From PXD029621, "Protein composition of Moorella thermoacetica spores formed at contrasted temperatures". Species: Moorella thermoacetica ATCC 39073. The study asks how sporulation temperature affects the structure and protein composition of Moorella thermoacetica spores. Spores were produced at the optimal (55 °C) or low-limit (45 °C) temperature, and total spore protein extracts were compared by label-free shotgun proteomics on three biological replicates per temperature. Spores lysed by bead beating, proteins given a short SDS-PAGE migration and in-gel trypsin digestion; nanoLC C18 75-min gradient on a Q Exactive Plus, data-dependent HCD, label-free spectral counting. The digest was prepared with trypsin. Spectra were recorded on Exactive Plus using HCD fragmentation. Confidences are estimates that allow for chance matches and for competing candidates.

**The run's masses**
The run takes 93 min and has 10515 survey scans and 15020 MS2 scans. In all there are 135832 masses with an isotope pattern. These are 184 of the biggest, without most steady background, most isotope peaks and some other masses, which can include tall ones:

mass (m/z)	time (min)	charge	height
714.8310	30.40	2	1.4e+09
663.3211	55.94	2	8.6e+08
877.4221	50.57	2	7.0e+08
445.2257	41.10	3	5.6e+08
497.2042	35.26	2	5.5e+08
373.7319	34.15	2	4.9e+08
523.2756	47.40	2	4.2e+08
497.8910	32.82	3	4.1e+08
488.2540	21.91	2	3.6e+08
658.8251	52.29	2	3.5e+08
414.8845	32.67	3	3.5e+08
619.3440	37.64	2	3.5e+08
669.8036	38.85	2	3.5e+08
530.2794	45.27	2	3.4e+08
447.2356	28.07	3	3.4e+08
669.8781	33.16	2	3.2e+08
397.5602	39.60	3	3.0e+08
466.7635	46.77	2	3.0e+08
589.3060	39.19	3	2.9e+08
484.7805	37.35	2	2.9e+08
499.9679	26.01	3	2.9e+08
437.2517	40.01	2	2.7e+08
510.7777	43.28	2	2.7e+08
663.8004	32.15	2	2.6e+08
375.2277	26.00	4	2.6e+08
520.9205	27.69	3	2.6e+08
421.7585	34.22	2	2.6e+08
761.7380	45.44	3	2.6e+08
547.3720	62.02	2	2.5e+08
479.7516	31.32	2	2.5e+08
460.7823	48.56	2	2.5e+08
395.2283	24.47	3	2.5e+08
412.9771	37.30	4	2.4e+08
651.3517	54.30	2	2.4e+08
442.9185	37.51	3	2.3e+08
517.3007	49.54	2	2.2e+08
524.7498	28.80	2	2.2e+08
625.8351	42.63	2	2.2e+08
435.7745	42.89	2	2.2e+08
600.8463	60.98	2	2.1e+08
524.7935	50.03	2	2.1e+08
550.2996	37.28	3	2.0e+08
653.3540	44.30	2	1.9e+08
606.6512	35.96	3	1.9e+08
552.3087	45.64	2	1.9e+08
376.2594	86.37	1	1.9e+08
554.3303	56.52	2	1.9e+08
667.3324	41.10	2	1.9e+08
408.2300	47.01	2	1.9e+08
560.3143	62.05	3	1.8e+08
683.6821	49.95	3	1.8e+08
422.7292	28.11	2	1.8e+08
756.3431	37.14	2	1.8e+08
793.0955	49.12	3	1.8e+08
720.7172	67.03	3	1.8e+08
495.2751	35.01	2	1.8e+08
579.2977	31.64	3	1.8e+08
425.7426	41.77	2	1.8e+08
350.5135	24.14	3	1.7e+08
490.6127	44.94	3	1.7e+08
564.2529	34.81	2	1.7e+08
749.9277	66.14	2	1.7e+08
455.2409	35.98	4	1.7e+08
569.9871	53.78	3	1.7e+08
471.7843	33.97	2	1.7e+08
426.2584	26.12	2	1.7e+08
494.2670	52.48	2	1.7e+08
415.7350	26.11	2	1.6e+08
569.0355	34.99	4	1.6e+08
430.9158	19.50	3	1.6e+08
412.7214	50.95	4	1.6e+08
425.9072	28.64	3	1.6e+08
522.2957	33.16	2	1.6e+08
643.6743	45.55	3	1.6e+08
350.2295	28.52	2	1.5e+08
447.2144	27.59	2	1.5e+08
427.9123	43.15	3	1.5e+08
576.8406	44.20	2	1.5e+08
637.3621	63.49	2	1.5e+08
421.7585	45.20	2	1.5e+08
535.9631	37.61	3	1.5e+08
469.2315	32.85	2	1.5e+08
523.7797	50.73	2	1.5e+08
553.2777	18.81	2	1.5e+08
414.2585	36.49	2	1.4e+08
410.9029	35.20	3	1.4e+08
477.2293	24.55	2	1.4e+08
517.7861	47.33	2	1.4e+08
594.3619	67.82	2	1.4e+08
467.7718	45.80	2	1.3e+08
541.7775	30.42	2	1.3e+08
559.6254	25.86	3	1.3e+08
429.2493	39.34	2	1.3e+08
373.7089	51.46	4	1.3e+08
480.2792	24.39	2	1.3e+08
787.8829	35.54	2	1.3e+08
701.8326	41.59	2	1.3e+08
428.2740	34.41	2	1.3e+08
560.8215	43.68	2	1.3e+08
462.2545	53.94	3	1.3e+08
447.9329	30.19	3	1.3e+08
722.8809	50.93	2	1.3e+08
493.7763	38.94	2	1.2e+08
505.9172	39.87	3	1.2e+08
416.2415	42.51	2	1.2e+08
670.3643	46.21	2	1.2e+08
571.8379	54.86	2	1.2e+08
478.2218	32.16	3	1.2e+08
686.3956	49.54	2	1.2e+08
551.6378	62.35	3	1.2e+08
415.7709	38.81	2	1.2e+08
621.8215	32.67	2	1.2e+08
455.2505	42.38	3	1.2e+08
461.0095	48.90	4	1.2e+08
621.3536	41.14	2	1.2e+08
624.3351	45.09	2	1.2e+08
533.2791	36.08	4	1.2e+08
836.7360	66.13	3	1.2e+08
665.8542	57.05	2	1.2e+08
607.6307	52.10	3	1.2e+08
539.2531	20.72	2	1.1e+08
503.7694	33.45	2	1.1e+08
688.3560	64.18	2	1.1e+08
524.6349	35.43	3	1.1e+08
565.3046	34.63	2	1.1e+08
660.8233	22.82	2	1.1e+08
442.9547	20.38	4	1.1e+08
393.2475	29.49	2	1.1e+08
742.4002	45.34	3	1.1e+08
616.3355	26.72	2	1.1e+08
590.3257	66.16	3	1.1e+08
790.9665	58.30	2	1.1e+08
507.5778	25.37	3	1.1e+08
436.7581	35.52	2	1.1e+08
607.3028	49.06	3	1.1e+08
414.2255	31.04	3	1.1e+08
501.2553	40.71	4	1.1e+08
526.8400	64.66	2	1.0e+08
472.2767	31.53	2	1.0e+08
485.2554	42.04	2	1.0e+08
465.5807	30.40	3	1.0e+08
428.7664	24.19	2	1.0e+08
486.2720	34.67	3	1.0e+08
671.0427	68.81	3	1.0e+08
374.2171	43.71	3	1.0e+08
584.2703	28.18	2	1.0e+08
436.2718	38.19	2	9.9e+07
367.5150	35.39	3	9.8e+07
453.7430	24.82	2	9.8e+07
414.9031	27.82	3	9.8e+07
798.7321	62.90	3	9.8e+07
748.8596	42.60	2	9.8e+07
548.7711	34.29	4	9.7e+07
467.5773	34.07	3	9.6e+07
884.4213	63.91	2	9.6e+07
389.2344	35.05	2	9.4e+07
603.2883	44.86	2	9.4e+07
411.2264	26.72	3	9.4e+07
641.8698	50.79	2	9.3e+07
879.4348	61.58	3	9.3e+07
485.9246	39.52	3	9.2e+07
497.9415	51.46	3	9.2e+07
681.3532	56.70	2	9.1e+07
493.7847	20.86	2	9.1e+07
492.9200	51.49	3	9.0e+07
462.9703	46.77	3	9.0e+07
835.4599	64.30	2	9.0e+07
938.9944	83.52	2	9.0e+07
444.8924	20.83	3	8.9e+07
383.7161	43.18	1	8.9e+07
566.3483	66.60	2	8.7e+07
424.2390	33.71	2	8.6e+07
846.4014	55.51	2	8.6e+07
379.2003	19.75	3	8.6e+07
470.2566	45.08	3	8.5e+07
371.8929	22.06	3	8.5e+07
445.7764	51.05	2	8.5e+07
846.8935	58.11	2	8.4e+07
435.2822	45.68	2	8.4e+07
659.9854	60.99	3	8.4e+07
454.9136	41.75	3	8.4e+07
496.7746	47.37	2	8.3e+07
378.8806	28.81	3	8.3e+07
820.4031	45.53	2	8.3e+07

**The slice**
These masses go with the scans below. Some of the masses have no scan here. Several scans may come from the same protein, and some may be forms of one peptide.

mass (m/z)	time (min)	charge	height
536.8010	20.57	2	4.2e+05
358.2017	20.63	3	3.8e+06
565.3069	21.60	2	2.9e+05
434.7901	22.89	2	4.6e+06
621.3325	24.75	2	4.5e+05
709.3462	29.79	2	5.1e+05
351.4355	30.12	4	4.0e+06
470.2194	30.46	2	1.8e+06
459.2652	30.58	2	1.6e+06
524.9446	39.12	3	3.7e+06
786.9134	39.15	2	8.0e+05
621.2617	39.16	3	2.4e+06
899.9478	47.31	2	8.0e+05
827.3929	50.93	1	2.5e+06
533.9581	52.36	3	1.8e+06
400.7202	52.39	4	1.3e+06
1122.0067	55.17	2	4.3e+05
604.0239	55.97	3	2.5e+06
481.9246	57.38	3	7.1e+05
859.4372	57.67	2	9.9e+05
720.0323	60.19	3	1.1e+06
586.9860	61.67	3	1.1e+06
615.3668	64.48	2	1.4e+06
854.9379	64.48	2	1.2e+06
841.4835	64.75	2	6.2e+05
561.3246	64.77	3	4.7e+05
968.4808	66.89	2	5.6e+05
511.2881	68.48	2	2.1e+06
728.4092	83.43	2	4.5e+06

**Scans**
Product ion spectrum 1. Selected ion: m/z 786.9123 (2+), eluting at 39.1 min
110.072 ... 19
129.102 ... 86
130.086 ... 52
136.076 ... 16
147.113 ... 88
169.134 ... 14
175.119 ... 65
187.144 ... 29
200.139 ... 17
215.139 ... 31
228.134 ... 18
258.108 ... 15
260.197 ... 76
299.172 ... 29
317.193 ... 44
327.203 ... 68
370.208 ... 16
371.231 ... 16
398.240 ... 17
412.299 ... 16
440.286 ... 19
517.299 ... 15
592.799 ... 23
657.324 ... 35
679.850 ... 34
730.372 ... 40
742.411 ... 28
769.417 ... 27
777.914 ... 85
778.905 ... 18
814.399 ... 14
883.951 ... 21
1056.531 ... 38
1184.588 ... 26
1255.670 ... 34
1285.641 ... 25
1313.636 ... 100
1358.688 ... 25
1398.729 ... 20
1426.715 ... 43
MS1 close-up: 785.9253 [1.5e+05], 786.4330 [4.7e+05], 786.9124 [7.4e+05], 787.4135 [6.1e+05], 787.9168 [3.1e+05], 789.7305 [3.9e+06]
What it could be:
1. LTGEQERLEQELK (99%)
From: Peptide chain release factor 1 (prfA, Q2RFW0)
Marked peaks: 129.10 (y1-H2O) | 130.09 (y1-NH3) | 147.11 (y1) | 187.14 (a2) | 215.14 (b2) | 258.11 (internal-EQ) | 260.20 (y2) | 371.23 (y3-H2O) | 517.30 (y4) | 592.80 (b10(2+)) | 657.32 (b11(2+)) | 679.85 (y11(2+)) | 730.37 (y12(2+)) | 777.91 (precursor-H2O(2+)) | 814.40 (b7) | 1056.53 (b9) | 1184.59 (b10) | 1285.64 (a11) | 1313.64 (b11) | 1358.69 (y11) | 1398.73 (a12) | 1426.72 (b12)

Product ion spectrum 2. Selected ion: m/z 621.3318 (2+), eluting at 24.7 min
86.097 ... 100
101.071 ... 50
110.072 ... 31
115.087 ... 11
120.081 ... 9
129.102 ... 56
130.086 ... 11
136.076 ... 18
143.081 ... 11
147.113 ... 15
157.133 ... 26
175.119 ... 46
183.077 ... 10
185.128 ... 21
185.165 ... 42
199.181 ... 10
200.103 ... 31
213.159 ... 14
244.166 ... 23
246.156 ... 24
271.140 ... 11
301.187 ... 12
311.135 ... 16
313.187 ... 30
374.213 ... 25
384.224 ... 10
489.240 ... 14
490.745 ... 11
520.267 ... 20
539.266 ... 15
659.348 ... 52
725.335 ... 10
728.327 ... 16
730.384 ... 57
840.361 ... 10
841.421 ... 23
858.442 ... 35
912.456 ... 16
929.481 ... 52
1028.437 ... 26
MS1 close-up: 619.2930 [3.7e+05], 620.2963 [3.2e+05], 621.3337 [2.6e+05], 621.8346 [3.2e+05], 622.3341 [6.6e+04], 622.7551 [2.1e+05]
What it could be:
1. LAQAQAGLDQAR (99%)
From: Secretion protein HlyD (Moth_2370, Q2RFY7)
Marked peaks: 86.10 (immonium L/I) | 101.07 (immonium Q) | 157.13 (a2) | 175.12 (y1) | 185.13 (b2) | 200.10 (internal-AQ) | 246.16 (y2) | 271.14 (internal-AQA) | 313.19 (b3) | 374.21 (y3) | 384.22 (b4) | 489.24 (y4) | 520.27 (y10-H2O(2+)) | 659.35 (y6) | 730.38 (y7) | 841.42 (y8-NH3) | 858.44 (y8) | 912.46 (y9-NH3) | 929.48 (y9)

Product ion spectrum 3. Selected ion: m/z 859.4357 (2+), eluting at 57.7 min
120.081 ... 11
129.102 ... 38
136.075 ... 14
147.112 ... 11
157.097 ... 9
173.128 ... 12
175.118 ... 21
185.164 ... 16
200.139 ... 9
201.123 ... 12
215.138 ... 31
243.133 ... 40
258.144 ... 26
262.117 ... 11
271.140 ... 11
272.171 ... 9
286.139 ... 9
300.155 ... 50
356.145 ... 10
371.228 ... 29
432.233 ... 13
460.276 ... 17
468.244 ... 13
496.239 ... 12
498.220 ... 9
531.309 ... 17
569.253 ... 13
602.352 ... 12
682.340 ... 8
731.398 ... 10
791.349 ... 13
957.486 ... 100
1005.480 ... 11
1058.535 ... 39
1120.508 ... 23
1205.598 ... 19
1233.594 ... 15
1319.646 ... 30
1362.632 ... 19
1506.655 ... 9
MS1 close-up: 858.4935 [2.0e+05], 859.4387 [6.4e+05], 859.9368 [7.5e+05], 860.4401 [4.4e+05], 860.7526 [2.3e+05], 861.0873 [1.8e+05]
What it could be:
1. LEGVNFTPEEAAALEK (99%)
From: Glutamine--fructose-6-phosphate aminotransferase [isomerizing] (glmS, Q2RGA7)
Marked peaks: 120.08 (immonium F) | 129.10 (y1-H2O) | 147.11 (y1) | 157.10 (internal-GV) | 215.14 (a2) | 243.13 (b2) | 258.14 (y2-H2O) | 262.12 (internal-NF) | 271.14 (internal-GVN) | 286.14 (internal-EGV) | 300.16 (b3) | 356.15 (internal-PEE) | 371.23 (y3-H2O) | 460.28 (y4) | 496.24 (b5-NH3) | 498.22 (internal-PEEAA) | 531.31 (y5) | 569.25 (internal-PEEAAA) | 602.35 (y6) | 731.40 (y7) | 957.49 (y9) | 1058.54 (y10) | 1205.60 (y11) | 1319.65 (y12)

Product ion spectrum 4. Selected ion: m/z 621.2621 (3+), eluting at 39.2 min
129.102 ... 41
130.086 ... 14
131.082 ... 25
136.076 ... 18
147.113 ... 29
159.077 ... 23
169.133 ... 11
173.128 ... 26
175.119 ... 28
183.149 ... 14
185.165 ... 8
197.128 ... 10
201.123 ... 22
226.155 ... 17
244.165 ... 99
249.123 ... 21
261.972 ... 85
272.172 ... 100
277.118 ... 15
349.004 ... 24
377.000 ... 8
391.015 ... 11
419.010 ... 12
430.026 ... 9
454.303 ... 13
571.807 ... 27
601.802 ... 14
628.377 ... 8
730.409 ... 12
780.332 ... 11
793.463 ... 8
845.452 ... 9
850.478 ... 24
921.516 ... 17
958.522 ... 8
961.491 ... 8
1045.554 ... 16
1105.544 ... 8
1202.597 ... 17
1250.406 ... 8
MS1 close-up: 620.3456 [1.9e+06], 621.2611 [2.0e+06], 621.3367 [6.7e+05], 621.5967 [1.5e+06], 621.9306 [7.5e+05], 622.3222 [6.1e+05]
What it could be: no peptide assigned

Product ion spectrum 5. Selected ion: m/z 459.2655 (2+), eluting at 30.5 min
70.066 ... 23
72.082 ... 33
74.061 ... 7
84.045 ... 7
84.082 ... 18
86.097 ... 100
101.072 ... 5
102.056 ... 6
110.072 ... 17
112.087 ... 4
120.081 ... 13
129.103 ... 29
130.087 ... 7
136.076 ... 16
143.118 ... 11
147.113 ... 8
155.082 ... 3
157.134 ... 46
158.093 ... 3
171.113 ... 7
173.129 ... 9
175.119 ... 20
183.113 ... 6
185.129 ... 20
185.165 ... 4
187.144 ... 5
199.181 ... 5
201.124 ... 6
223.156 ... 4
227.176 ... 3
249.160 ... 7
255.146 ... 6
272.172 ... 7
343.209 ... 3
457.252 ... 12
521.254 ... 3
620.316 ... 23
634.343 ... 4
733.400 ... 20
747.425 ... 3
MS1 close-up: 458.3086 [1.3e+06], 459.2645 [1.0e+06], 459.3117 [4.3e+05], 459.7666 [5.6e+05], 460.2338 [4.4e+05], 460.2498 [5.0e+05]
What it could be:
1. AIIYNAPR (90%)
2. VAILTASDK (5%)
Another sequence also explains some of the peaks.
Marked peaks for the leading candidate: 70.07 (immonium P) | 86.10 (immonium L/I) | 112.09 (immonium R-NH3) | 136.08 (immonium Y) | 157.13 (a2) | 158.09 (y1-NH3) | 175.12 (y1) | 185.13 (b2) | 199.18 (internal-II-CO) | 227.18 (internal-II) | 255.15 (y2-NH3) | 272.17 (y2) | 343.21 (y3) | 457.25 (y4) | 620.32 (y5) | 733.40 (y6)

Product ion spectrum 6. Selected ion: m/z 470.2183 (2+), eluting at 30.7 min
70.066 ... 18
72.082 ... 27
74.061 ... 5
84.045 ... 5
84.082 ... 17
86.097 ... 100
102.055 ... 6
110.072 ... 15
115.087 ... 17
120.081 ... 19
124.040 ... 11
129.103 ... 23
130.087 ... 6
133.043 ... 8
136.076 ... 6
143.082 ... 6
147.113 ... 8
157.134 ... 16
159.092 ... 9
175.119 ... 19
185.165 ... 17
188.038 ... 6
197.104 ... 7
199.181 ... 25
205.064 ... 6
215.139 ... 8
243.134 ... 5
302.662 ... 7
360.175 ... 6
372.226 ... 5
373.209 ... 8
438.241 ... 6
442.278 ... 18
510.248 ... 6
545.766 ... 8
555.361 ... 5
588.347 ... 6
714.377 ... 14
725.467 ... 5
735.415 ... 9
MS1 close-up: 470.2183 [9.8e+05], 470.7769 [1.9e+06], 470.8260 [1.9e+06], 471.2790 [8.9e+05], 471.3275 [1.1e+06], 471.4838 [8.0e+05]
What it could be: unknown

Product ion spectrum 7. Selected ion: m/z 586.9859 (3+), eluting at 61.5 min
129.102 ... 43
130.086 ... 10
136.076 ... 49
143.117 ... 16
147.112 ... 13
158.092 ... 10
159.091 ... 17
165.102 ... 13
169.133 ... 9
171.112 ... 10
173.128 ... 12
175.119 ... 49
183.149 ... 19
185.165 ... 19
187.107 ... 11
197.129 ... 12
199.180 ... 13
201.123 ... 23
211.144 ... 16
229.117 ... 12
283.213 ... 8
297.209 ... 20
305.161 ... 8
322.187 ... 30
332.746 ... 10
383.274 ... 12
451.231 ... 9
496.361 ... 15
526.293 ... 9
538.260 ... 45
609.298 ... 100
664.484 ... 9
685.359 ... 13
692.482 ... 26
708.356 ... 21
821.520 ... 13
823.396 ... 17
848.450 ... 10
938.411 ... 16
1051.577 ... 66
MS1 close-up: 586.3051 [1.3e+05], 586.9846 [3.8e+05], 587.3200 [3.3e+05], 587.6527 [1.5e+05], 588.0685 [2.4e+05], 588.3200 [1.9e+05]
What it could be:
1. LLRLPVEDDVASEFR (99%)
From: Glutamine--fructose-6-phosphate aminotransferase [isomerizing] (glmS, Q2RGA7)
Marked peaks: 143.12 (internal-VA-CO) | 158.09 (y1-NH3) | 169.13 (internal-PV-CO) | 171.11 (internal-VA) | 175.12 (y1) | 183.15 (internal-LP-CO) | 197.13 (internal-PV) | 199.18 (a2) | 201.12 (internal-VE-CO) | 211.14 (internal-LP) | 229.12 (internal-VE) | 297.21 (b5(2+)) | 305.16 (y2-NH3) | 322.19 (y2) | 383.27 (b3) | 451.23 (y3) | 496.36 (b4) | 526.29 (b9(2+)) | 538.26 (y4) | 609.30 (y5) | 664.48 (a6) | 692.48 (b6) | 708.36 (y6) | 821.52 (b7) | 823.40 (y7) | 938.41 (y8) | 1051.58 (b9)

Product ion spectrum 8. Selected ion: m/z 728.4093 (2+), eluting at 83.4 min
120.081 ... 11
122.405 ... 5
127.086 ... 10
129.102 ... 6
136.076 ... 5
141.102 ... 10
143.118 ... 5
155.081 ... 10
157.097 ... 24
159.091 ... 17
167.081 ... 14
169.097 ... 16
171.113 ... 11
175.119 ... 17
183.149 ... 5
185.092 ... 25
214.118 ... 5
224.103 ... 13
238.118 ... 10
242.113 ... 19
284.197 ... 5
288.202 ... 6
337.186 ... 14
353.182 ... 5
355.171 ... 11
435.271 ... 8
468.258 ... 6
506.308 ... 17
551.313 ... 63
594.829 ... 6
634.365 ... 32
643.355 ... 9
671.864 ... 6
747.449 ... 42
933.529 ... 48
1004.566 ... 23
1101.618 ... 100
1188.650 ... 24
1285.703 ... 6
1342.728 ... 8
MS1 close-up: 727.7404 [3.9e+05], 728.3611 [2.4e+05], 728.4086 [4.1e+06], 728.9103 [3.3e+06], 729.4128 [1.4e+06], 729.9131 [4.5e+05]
What it could be:
1. IGPSPAWLQAFLR (99%)
From: Phenylalanine--tRNA ligase beta subunit (pheT, Q2RHN8)
Marked peaks: 120.08 (immonium F) | 127.09 (internal-GP-CO) | 141.10 (internal-PA-CO) | 143.12 (a2) | 155.08 (internal-GP) | 157.10 (internal-PS-CO) | 159.09 (immonium W) | 167.08 (internal-PS-H2O) | 169.10 (internal-PA) | 171.11 (b2) | 175.12 (y1) | 185.09 (internal-PS) | 224.10 (internal-GPS-H2O) | 242.11 (internal-GPS) | 288.20 (y2) | 337.19 (b4-H2O) | 353.18 (internal-PSPA) | 435.27 (y3) | 468.26 (internal-PAWL) | 506.31 (y4) | 551.31 (y9(2+)) | 594.83 (y10(2+)) | 634.37 (y5) | 643.36 (y11(2+)) | 671.86 (y12(2+)) | 747.45 (y6) | 933.53 (y7) | 1004.57 (y8) | 1101.62 (y9) | 1188.65 (y10) | 1285.70 (y11) | 1342.73 (y12)

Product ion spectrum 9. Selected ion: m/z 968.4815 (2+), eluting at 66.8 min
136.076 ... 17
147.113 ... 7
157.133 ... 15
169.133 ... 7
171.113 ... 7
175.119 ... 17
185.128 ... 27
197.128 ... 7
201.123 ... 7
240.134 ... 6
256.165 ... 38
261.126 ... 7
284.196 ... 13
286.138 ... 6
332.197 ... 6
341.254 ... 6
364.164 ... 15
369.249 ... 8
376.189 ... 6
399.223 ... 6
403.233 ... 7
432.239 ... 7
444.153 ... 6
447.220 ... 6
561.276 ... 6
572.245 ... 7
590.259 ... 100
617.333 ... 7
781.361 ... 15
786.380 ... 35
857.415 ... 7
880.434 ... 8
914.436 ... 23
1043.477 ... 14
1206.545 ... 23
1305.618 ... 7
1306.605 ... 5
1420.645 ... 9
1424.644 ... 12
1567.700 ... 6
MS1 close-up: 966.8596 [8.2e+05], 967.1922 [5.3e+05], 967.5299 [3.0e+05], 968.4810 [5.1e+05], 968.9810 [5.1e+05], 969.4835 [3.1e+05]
What it could be:
1. AIALFDVYEGAPVPEGC(+57.02)K (99%)
From: Phenylalanine--tRNA ligase beta subunit (pheT, Q2RHN8)
Marked peaks: 136.08 (immonium Y) | 147.11 (y1) | 157.13 (a2) | 169.13 (internal-PV-CO) | 185.13 (b2) | 197.13 (internal-PV) | 256.17 (b3) | 332.20 (internal-ALF) | 341.25 (a4) | 364.16 (y3) | 369.25 (b4) | 376.19 (internal-LFD) | 444.15 (internal-PEGC(+57.02)) | 447.22 (internal-ALFD) | 572.25 (y5-H2O) | 590.26 (y5) | 786.38 (y7) | 857.42 (y8) | 914.44 (y9) | 1043.48 (y10) | 1206.55 (y11) | 1305.62 (y12) | 1420.65 (y13) | 1567.70 (y14)

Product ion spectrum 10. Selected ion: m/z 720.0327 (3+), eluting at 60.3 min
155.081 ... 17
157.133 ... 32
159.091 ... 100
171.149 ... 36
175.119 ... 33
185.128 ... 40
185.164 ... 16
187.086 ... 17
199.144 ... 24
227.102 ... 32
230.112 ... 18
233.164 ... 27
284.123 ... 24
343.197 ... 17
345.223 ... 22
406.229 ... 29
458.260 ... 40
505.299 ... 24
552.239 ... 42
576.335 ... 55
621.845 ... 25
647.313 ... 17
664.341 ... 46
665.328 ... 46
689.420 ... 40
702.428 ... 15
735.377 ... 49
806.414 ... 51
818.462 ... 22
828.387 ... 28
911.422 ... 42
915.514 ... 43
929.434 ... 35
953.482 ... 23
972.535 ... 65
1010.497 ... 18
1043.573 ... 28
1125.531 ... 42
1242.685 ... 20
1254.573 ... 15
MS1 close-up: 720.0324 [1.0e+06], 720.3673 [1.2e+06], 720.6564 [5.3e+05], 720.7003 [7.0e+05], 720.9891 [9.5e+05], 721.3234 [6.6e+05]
What it could be:
1. EADHVIYTWAGPEIAVASTK (99%)
From: Glutamine--fructose-6-phosphate aminotransferase [isomerizing] (glmS, Q2RGA7)
Marked peaks: 155.08 (internal-GP) | 157.13 (internal-IA-CO) | 159.09 (immonium W) | 185.13 (internal-IA) | 227.10 (internal-PE) | 284.12 (internal-GPE) | 406.23 (y4) | 458.26 (y9(2+)) | 505.30 (y5) | 552.24 (b5) | 576.34 (y6) | 647.31 (b6-H2O) | 665.33 (b6) | 689.42 (y7) | 818.46 (y8) | 828.39 (b7) | 911.42 (b8-H2O) | 915.51 (y9) | 929.43 (b8) | 972.54 (y10) | 1043.57 (y11)

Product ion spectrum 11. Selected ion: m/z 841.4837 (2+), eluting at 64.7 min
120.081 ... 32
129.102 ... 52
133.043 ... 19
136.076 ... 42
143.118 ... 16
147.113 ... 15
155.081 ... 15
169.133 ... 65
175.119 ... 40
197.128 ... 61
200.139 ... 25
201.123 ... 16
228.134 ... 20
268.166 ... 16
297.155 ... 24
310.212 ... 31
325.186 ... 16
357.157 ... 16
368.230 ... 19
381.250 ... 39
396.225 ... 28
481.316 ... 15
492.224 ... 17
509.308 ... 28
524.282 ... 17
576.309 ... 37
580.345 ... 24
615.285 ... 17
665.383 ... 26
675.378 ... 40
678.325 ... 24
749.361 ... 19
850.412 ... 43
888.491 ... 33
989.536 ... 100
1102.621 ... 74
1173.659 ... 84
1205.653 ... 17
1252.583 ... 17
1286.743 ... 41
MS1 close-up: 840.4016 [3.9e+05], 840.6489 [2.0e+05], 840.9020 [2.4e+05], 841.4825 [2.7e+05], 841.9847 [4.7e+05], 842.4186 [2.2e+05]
What it could be:
1. AGAPVLAITNVVGSSVAR (99%)
From: Glutamine--fructose-6-phosphate aminotransferase [isomerizing] (glmS, Q2RGA7)
Marked peaks: 169.13 (internal-PV-CO) | 175.12 (y1) | 197.13 (internal-PV) | 268.17 (internal-APV) | 297.16 (b4) | 310.21 (internal-PVL) | 325.19 (internal-GAPV) | 368.23 (a5) | 381.25 (internal-APVL) | 396.23 (b5) | 481.32 (a6) | 509.31 (b6) | 576.31 (y6) | 580.35 (b7) | 675.38 (y7) | 888.49 (y9) | 989.54 (y10) | 1102.62 (y11) | 1173.66 (y12) | 1286.74 (y13)

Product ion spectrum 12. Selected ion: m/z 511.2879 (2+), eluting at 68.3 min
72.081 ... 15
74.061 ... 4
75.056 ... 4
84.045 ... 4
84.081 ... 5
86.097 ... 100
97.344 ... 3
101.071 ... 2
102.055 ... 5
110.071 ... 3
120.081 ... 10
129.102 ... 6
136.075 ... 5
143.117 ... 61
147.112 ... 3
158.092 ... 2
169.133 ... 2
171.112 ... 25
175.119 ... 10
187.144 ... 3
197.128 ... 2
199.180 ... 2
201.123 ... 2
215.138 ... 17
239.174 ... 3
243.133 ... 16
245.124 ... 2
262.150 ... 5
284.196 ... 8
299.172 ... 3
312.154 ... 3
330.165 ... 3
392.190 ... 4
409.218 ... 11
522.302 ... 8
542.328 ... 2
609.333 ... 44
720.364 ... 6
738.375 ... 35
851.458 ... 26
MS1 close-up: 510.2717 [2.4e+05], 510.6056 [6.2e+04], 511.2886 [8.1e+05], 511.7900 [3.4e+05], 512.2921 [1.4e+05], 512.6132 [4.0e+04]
What it could be:
1. GILESIFSR (99%)
From: Phenylalanine--tRNA ligase beta subunit (pheT, Q2RHN8)
Marked peaks: 84.05 (immonium E-H2O) | 86.10 (immonium L/I) | 102.06 (immonium E) | 120.08 (immonium F) | 143.12 (a2) | 158.09 (y1-NH3) | 171.11 (b2) | 175.12 (y1) | 201.12 (internal-SI) | 215.14 (internal-LE-CO) | 243.13 (internal-LE) | 245.12 (y2-NH3) | 262.15 (y2) | 284.20 (b3) | 312.15 (internal-LES-H2O) | 330.17 (internal-LES) | 392.19 (y3-NH3) | 409.22 (y3) | 522.30 (y4) | 609.33 (y5) | 720.36 (y6-H2O) | 738.38 (y6) | 851.46 (y7)

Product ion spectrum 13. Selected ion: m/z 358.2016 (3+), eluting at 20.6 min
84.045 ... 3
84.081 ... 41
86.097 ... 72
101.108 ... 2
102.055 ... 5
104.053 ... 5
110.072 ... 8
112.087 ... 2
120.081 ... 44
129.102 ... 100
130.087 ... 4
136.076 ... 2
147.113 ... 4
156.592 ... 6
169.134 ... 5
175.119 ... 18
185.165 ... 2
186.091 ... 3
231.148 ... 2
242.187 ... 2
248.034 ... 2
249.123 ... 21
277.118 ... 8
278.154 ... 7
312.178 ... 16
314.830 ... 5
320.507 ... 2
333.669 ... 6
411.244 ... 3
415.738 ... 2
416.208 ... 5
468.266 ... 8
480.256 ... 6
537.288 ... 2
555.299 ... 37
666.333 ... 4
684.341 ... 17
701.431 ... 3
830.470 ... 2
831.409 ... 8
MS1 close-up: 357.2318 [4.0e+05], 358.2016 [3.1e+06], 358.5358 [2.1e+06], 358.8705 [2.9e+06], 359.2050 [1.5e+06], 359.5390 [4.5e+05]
What it could be:
1. LKFESGVHR (99%)
From: Peptide chain release factor 1 (prfA, Q2RFW0)
Marked peaks: 84.05 (immonium E-H2O) | 84.08 (immonium K-NH3) | 86.10 (immonium L/I) | 101.11 (immonium K) | 102.06 (immonium E) | 110.07 (immonium H) | 112.09 (immonium R-NH3) | 120.08 (immonium F) | 156.59 (y2(2+)) | 175.12 (y1) | 242.19 (b2) | 249.12 (internal-FE-CO) | 277.12 (internal-FE) | 278.15 (y5(2+)) | 312.18 (y2) | 320.51 (y8(3+)) | 333.67 (y6-H2O(2+)) | 411.24 (y3) | 416.21 (y7(2+)) | 468.27 (y4) | 480.26 (y8(2+)) | 537.29 (y5-H2O) | 555.30 (y5) | 666.33 (y6-H2O) | 684.34 (y6) | 831.41 (y7)

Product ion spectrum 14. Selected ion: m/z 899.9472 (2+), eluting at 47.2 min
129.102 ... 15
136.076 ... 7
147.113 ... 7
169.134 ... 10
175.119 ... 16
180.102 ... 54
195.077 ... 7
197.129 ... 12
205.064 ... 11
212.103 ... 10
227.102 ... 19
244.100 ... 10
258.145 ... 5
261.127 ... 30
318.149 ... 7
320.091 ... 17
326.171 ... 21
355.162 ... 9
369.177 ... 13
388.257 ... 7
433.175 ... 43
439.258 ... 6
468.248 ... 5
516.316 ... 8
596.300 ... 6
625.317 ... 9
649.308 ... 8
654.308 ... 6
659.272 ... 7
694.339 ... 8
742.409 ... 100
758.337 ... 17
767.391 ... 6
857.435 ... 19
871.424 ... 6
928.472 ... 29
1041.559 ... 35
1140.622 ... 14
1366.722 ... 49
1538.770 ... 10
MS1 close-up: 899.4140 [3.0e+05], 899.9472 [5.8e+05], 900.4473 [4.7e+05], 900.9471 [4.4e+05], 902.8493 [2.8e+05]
What it could be:
1. LM(+15.99)GDPEVIADPEQLQK (99%)
From: Peptide chain release factor 1 (prfA, Q2RFW0)
Marked peaks: 129.10 (y1-H2O) | 147.11 (y1) | 197.13 (b2-CH4SO) | 205.06 (internal-M(+15.99)G) | 227.10 (internal-PE) | 258.15 (y2-NH3) | 261.13 (b2) | 318.15 (b3) | 320.09 (internal-M(+15.99)GD) | 326.17 (internal-PEV) | 355.16 (internal-PEQ) | 369.18 (b4-CH4SO) | 388.26 (y3) | 433.18 (b4) | 439.26 (internal-PEVI) | 468.25 (internal-PEQL) | 516.32 (y4) | 596.30 (internal-PEQLQ) | 625.32 (internal-PEVIAD) | 659.27 (b6) | 694.34 (b7-CH4SO) | 742.41 (y6) | 758.34 (b7) | 857.44 (y7) | 871.42 (b8) | 928.47 (y8) | 1041.56 (y9) | 1140.62 (y10) | 1366.72 (y12) | 1538.77 (y14)

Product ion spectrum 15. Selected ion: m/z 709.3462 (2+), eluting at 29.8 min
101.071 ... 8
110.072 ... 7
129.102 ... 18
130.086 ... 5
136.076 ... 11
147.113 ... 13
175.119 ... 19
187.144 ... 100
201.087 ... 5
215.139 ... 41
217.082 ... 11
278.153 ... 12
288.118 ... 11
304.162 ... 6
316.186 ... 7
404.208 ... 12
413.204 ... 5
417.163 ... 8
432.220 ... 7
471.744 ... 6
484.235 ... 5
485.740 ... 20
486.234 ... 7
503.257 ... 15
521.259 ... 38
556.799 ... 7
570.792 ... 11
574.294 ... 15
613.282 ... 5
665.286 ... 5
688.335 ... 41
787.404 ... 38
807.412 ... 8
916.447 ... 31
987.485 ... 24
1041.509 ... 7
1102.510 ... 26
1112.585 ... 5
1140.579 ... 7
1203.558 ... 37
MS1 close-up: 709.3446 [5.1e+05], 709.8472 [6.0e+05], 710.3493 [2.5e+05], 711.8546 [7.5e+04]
What it could be:
1. TLTDAEVNAAQER (99%)
From: Phenylalanine--tRNA ligase beta subunit (pheT, Q2RHN8)
Marked peaks: 101.07 (immonium Q) | 175.12 (y1) | 187.14 (a2) | 201.09 (internal-AE) | 215.14 (b2) | 217.08 (internal-TD) | 288.12 (internal-TDA) | 304.16 (y2) | 316.19 (b3) | 413.20 (b4-H2O) | 417.16 (internal-TDAE) | 432.22 (y3) | 484.24 (b5-H2O) | 486.23 (y4-NH3) | 503.26 (y4) | 574.29 (y5) | 613.28 (b6-H2O) | 688.34 (y6) | 787.40 (y7) | 916.45 (y8) | 987.49 (y9) | 1102.51 (y10) | 1203.56 (y11)

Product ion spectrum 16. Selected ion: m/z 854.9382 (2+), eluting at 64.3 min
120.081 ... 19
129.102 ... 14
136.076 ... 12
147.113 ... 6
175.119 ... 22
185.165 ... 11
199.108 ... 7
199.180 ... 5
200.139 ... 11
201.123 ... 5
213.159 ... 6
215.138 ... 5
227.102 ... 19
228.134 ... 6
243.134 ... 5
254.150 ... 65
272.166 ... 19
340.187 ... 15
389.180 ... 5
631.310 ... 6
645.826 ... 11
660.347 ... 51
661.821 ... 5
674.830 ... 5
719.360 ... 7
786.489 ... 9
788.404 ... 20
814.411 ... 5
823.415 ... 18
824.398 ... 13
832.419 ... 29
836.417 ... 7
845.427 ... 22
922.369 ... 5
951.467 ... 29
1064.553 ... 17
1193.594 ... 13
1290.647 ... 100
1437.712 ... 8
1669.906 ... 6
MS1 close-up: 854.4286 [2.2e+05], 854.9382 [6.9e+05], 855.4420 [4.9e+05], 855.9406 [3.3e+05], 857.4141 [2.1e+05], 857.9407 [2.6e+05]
What it could be:
1. GTIFPELYQPYQPR (99%)
From: Spore coat associated protein CotJA (Maut_01676, A0A1D7XB45, Neomoorella thermoacetica)
Marked peaks: 120.08 (immonium F) | 136.08 (immonium Y) | 175.12 (y1) | 199.11 (internal-PE-CO) | 215.14 (internal-TI) | 227.10 (internal-PE) | 243.13 (internal-EL) | 254.15 (b3-H2O) | 340.19 (internal-PEL) | 389.18 (internal-YQP) | 631.31 (internal-PELYQ) | 645.83 (y10(2+)) | 660.35 (y5) | 719.36 (y11(2+)) | 788.40 (y6) | 951.47 (y7) | 1064.55 (y8) | 1193.59 (y9) | 1290.65 (y10) | 1437.71 (b12)

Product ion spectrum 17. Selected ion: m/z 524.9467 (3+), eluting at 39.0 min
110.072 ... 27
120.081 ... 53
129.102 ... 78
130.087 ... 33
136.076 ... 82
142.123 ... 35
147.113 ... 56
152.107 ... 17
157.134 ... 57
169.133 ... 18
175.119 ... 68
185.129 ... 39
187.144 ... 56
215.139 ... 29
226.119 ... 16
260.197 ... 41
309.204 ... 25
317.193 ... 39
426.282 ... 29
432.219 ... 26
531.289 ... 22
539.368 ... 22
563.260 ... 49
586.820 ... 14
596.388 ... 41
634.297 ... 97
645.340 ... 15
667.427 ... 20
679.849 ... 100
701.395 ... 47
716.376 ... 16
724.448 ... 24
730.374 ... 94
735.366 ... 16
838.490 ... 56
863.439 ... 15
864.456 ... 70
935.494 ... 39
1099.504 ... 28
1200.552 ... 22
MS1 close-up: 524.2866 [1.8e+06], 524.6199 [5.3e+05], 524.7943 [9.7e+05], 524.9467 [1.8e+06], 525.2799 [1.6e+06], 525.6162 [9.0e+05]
Same neutral mass as scan 1, in a different charge state and at about the same time. The peaks in common include scan 1's b2, y1, y2, y11(2+) and y12(2+).
What it could be:
1. LTGEQERLEQELK (90%)
From: Peptide chain release factor 1 (prfA, Q2RFW0)
Marked peaks: 129.10 (y1-H2O) | 130.09 (y1-NH3) | 147.11 (y1) | 187.14 (a2) | 215.14 (b2) | 260.20 (y2) | 586.82 (y9(2+)) | 679.85 (y11(2+)) | 730.37 (y12(2+))
Likely interfering peptide: IAYGIQEVR (2+), giving 175.12 (y1) | 185.13 (b2) | 531.29 (y4) | 701.40 (y6) | 864.46 (y7) | 935.49 (y8)

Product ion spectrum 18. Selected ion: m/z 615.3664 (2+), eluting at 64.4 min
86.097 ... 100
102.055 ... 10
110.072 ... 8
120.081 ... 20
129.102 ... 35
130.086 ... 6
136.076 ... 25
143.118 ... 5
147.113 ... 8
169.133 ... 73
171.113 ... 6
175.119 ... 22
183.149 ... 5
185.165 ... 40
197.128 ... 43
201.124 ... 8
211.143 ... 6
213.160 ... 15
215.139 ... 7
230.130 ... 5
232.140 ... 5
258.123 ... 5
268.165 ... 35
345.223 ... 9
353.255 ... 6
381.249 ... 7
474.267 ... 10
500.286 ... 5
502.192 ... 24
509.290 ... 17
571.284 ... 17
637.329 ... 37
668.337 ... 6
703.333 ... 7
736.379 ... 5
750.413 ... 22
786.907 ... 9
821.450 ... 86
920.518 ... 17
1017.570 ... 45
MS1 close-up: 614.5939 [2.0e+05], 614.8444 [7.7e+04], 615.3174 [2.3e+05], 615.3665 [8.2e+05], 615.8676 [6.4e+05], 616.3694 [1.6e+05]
What it could be:
1. VLPVAIYELGR (99%)
From: Phenylalanine--tRNA ligase beta subunit (pheT, Q2RHN8)
Marked peaks: 86.10 (immonium L/I) | 102.06 (immonium E) | 136.08 (immonium Y) | 143.12 (internal-VA-CO) | 169.13 (internal-PV-CO) | 171.11 (internal-VA) | 175.12 (y1) | 183.15 (internal-LP-CO) | 185.17 (a2) | 197.13 (internal-PV) | 211.14 (internal-LP) | 213.16 (b2) | 232.14 (y2) | 268.17 (internal-PVA) | 345.22 (y3) | 381.25 (internal-LPVA) | 474.27 (y4) | 500.29 (y9-H2O(2+)) | 509.29 (y9(2+)) | 637.33 (y5) | 750.41 (y6) | 821.45 (y7) | 920.52 (y8) | 1017.57 (y9)

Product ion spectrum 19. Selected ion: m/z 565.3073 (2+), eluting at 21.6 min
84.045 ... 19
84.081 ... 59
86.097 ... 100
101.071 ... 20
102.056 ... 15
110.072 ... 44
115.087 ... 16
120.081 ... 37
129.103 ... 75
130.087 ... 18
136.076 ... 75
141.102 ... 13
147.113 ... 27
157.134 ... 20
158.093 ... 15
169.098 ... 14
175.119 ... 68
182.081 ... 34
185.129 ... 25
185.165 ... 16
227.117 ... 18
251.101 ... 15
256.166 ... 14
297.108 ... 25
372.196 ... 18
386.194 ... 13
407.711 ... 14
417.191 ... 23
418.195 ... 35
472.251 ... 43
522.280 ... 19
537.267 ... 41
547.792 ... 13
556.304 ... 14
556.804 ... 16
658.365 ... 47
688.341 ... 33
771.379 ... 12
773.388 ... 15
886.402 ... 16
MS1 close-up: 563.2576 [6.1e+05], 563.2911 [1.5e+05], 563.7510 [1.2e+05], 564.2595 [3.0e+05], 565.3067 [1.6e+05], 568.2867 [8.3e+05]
What it could be:
1. SRLN(+0.98)GNLAGAR (70%)
2. none of these (30%)
From: Glutamine--fructose-6-phosphate aminotransferase [isomerizing] (glmS, Q2RGA7), if the peptide is right
Marked peaks: 86.10 (immonium L/I) | 158.09 (y1-NH3) | 175.12 (y1) | 227.12 (b2-NH3) | 472.25 (b4) | 556.30 (precursor-H2O(2+)) | 556.80 (precursor-NH3(2+)) | 658.37 (y7) | 773.39 (y8)

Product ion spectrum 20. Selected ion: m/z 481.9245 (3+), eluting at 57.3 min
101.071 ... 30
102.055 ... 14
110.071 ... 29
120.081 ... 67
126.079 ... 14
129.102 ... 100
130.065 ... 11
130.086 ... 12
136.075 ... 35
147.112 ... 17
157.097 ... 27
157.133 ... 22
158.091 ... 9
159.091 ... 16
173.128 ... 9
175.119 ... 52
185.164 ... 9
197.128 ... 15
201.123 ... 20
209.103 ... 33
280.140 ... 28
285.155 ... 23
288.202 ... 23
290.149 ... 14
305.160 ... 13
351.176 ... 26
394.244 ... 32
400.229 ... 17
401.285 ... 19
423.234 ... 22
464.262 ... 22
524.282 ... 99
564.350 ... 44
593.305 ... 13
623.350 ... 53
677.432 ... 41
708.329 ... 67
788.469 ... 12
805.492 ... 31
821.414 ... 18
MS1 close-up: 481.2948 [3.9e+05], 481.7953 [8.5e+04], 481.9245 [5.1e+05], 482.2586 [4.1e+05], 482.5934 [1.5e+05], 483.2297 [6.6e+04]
What it could be:
1. AHAALEDIVTTFR (99%)
From: Peptide chain release factor 1 (prfA, Q2RFW0)
Marked peaks: 102.06 (immonium E) | 110.07 (immonium H) | 120.08 (immonium F) | 158.09 (y1-NH3) | 173.13 (internal-VT-CO) | 175.12 (y1) | 201.12 (internal-VT) | 209.10 (b2) | 280.14 (b3) | 305.16 (y2-NH3) | 351.18 (b4) | 423.23 (y3) | 464.26 (b5) | 524.28 (y4) | 593.31 (b6) | 623.35 (y5) | 708.33 (b7) | 821.41 (b8)
Likely interfering peptide: GVQLYLLR (2+), giving 157.10 (b2) | 285.16 (b3) | 288.20 (y2) | 401.29 (y3) | 564.35 (y4) | 677.43 (y5) | 805.49 (y6)

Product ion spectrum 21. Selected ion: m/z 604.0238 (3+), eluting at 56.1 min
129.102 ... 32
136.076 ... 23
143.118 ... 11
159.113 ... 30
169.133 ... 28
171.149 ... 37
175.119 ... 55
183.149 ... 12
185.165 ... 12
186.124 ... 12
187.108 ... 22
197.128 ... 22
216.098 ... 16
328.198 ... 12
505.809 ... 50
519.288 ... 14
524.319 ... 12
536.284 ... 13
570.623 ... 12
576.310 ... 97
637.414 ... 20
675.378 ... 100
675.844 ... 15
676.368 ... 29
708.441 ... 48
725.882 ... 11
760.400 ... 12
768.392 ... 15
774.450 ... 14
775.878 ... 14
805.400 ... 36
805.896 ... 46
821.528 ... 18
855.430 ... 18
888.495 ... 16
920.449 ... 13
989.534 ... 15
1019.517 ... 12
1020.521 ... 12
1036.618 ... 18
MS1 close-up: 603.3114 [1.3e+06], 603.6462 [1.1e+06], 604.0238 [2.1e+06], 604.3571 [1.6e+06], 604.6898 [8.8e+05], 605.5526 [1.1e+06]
Compared with scan 11, this peptide measures about 128.10 Da heavier. Recurring here: that scan's y1, y6, y7, y9 and y10. Moved by the same mass: that scan's b5 to 524.32 (b6 here), b7 to 708.44 (b8 here).
What it could be:
1. KAGAPVLAITNVVGSSVAR (99%)
From: Glutamine--fructose-6-phosphate aminotransferase [isomerizing] (glmS, Q2RGA7)
Marked peaks: 159.11 (internal-SV-CO) | 169.13 (internal-PV-CO) | 175.12 (y1) | 187.11 (internal-SV) | 197.13 (internal-PV) | 216.10 (internal-TN) | 328.20 (b4) | 519.29 (y5) | 524.32 (b6) | 576.31 (y6) | 675.38 (y7) | 708.44 (b8) | 774.45 (y8) | 821.53 (b9) | 888.50 (y9) | 989.53 (y10) | 1036.62 (b11)

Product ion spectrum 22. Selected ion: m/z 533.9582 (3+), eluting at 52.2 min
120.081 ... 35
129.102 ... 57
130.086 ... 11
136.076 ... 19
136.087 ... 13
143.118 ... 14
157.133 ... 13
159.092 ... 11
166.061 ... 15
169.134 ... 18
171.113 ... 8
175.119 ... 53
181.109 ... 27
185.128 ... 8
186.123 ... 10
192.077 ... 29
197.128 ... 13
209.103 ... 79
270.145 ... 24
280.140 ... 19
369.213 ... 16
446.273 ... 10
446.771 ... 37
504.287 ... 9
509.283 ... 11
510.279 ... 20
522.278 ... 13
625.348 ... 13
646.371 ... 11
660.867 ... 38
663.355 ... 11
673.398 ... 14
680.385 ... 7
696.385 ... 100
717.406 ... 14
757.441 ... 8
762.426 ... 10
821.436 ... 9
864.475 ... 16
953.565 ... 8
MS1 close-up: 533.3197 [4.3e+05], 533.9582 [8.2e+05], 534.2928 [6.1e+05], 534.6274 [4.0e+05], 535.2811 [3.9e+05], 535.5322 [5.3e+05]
Relative to scan 20, this peptide measures about 156.10 Da heavier. Shared peaks include scan 20's b2, b3 and y1. Shifted by that mass: scan 20's y4 to 680.39 (y5 here).
What it could be:
1. AHAALEDIVTTFRR (99%)
From: Peptide chain release factor 1 (prfA, Q2RFW0)
Marked peaks: 120.08 (immonium F) | 157.13 (internal-AL-CO) | 175.12 (y1) | 181.11 (a2) | 185.13 (internal-AL) | 209.10 (b2) | 280.14 (b3) | 446.77 (y7(2+)) | 504.29 (y8(2+)) | 510.28 (y13(3+)) | 625.35 (y10(2+)) | 660.87 (y11(2+)) | 663.36 (y5-NH3) | 680.39 (y5) | 696.39 (y12(2+)) | 762.43 (y6-NH3)

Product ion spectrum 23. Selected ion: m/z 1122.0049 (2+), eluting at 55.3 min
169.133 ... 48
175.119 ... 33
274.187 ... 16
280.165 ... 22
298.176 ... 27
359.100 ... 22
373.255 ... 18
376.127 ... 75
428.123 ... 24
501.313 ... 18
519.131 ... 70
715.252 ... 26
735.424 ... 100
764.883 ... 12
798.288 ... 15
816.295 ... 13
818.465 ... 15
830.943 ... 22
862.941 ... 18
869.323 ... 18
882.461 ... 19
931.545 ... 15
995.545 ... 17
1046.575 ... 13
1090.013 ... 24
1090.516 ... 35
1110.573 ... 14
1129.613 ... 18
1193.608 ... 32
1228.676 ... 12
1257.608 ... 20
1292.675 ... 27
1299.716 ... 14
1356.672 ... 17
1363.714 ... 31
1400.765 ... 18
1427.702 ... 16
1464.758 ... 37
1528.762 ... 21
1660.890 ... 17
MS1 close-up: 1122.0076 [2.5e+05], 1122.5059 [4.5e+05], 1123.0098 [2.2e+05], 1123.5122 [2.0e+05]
What it could be: unidentified

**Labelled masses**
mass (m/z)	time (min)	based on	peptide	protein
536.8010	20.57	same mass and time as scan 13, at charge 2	LKFESGVHR	prfA
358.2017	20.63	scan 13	LKFESGVHR	prfA
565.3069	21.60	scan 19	SRLN(+0.98)GNLAGAR (uncertain)	glmS, if the peptide is right
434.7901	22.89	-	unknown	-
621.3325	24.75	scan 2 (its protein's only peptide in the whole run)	LAQAQAGLDQAR	Secretion protein HlyD (Q2RFY7) (rests on one peptide)
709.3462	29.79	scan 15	TLTDAEVNAAQER	pheT
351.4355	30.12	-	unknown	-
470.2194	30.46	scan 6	unknown	-
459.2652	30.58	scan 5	AIIYNAPR	-
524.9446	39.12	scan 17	LTGEQERLEQELK	prfA
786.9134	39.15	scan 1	LTGEQERLEQELK	prfA
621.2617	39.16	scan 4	unknown	-
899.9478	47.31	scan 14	LM(+15.99)GDPEVIADPEQLQK	prfA
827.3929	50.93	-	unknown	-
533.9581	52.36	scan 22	AHAALEDIVTTFRR	prfA
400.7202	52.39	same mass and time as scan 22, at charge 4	AHAALEDIVTTFRR	prfA
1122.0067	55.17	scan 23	unknown	-
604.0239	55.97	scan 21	KAGAPVLAITNVVGSSVAR	glmS
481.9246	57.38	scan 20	AHAALEDIVTTFR	prfA
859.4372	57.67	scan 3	LEGVNFTPEEAAALEK	glmS
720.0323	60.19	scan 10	EADHVIYTWAGPEIAVASTK	glmS
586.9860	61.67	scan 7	LLRLPVEDDVASEFR	glmS
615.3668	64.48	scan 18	VLPVAIYELGR	pheT
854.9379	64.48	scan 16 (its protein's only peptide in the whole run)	GTIFPELYQPYQPR	Spore coat associated protein CotJA (A0A1D7XB45) (rests on one peptide)
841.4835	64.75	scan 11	AGAPVLAITNVVGSSVAR	glmS
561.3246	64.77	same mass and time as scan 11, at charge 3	AGAPVLAITNVVGSSVAR	glmS
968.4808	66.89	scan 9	AIALFDVYEGAPVPEGC(+57.02)K	pheT
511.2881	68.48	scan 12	GILESIFSR	pheT
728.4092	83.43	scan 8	IGPSPAWLQAFLR	pheT

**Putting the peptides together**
- Scans 1, 13, 14, 17, 20 and 22: 5 peptides of Peptide chain release factor 1 (prfA, Q2RFW0). These scans cover residues 18-33, 37-50, 84-96 and 174-182 of its 356 residues.
- Scans 3, 7, 10, 11 and 21: 5 peptides of Glutamine--fructose-6-phosphate aminotransferase [isomerizing] (glmS, Q2RGA7). These scans cover residues 279-294, 317-331 and 364-402 of its 606 residues. Scan 19 may belong here too.
- Scans 8, 9, 12, 15 and 18: 5 peptides of Phenylalanine--tRNA ligase beta subunit (pheT, Q2RHN8). These scans cover residues 232-244, 573-583, 625-633, 745-762 and 776-788 of its 803 residues.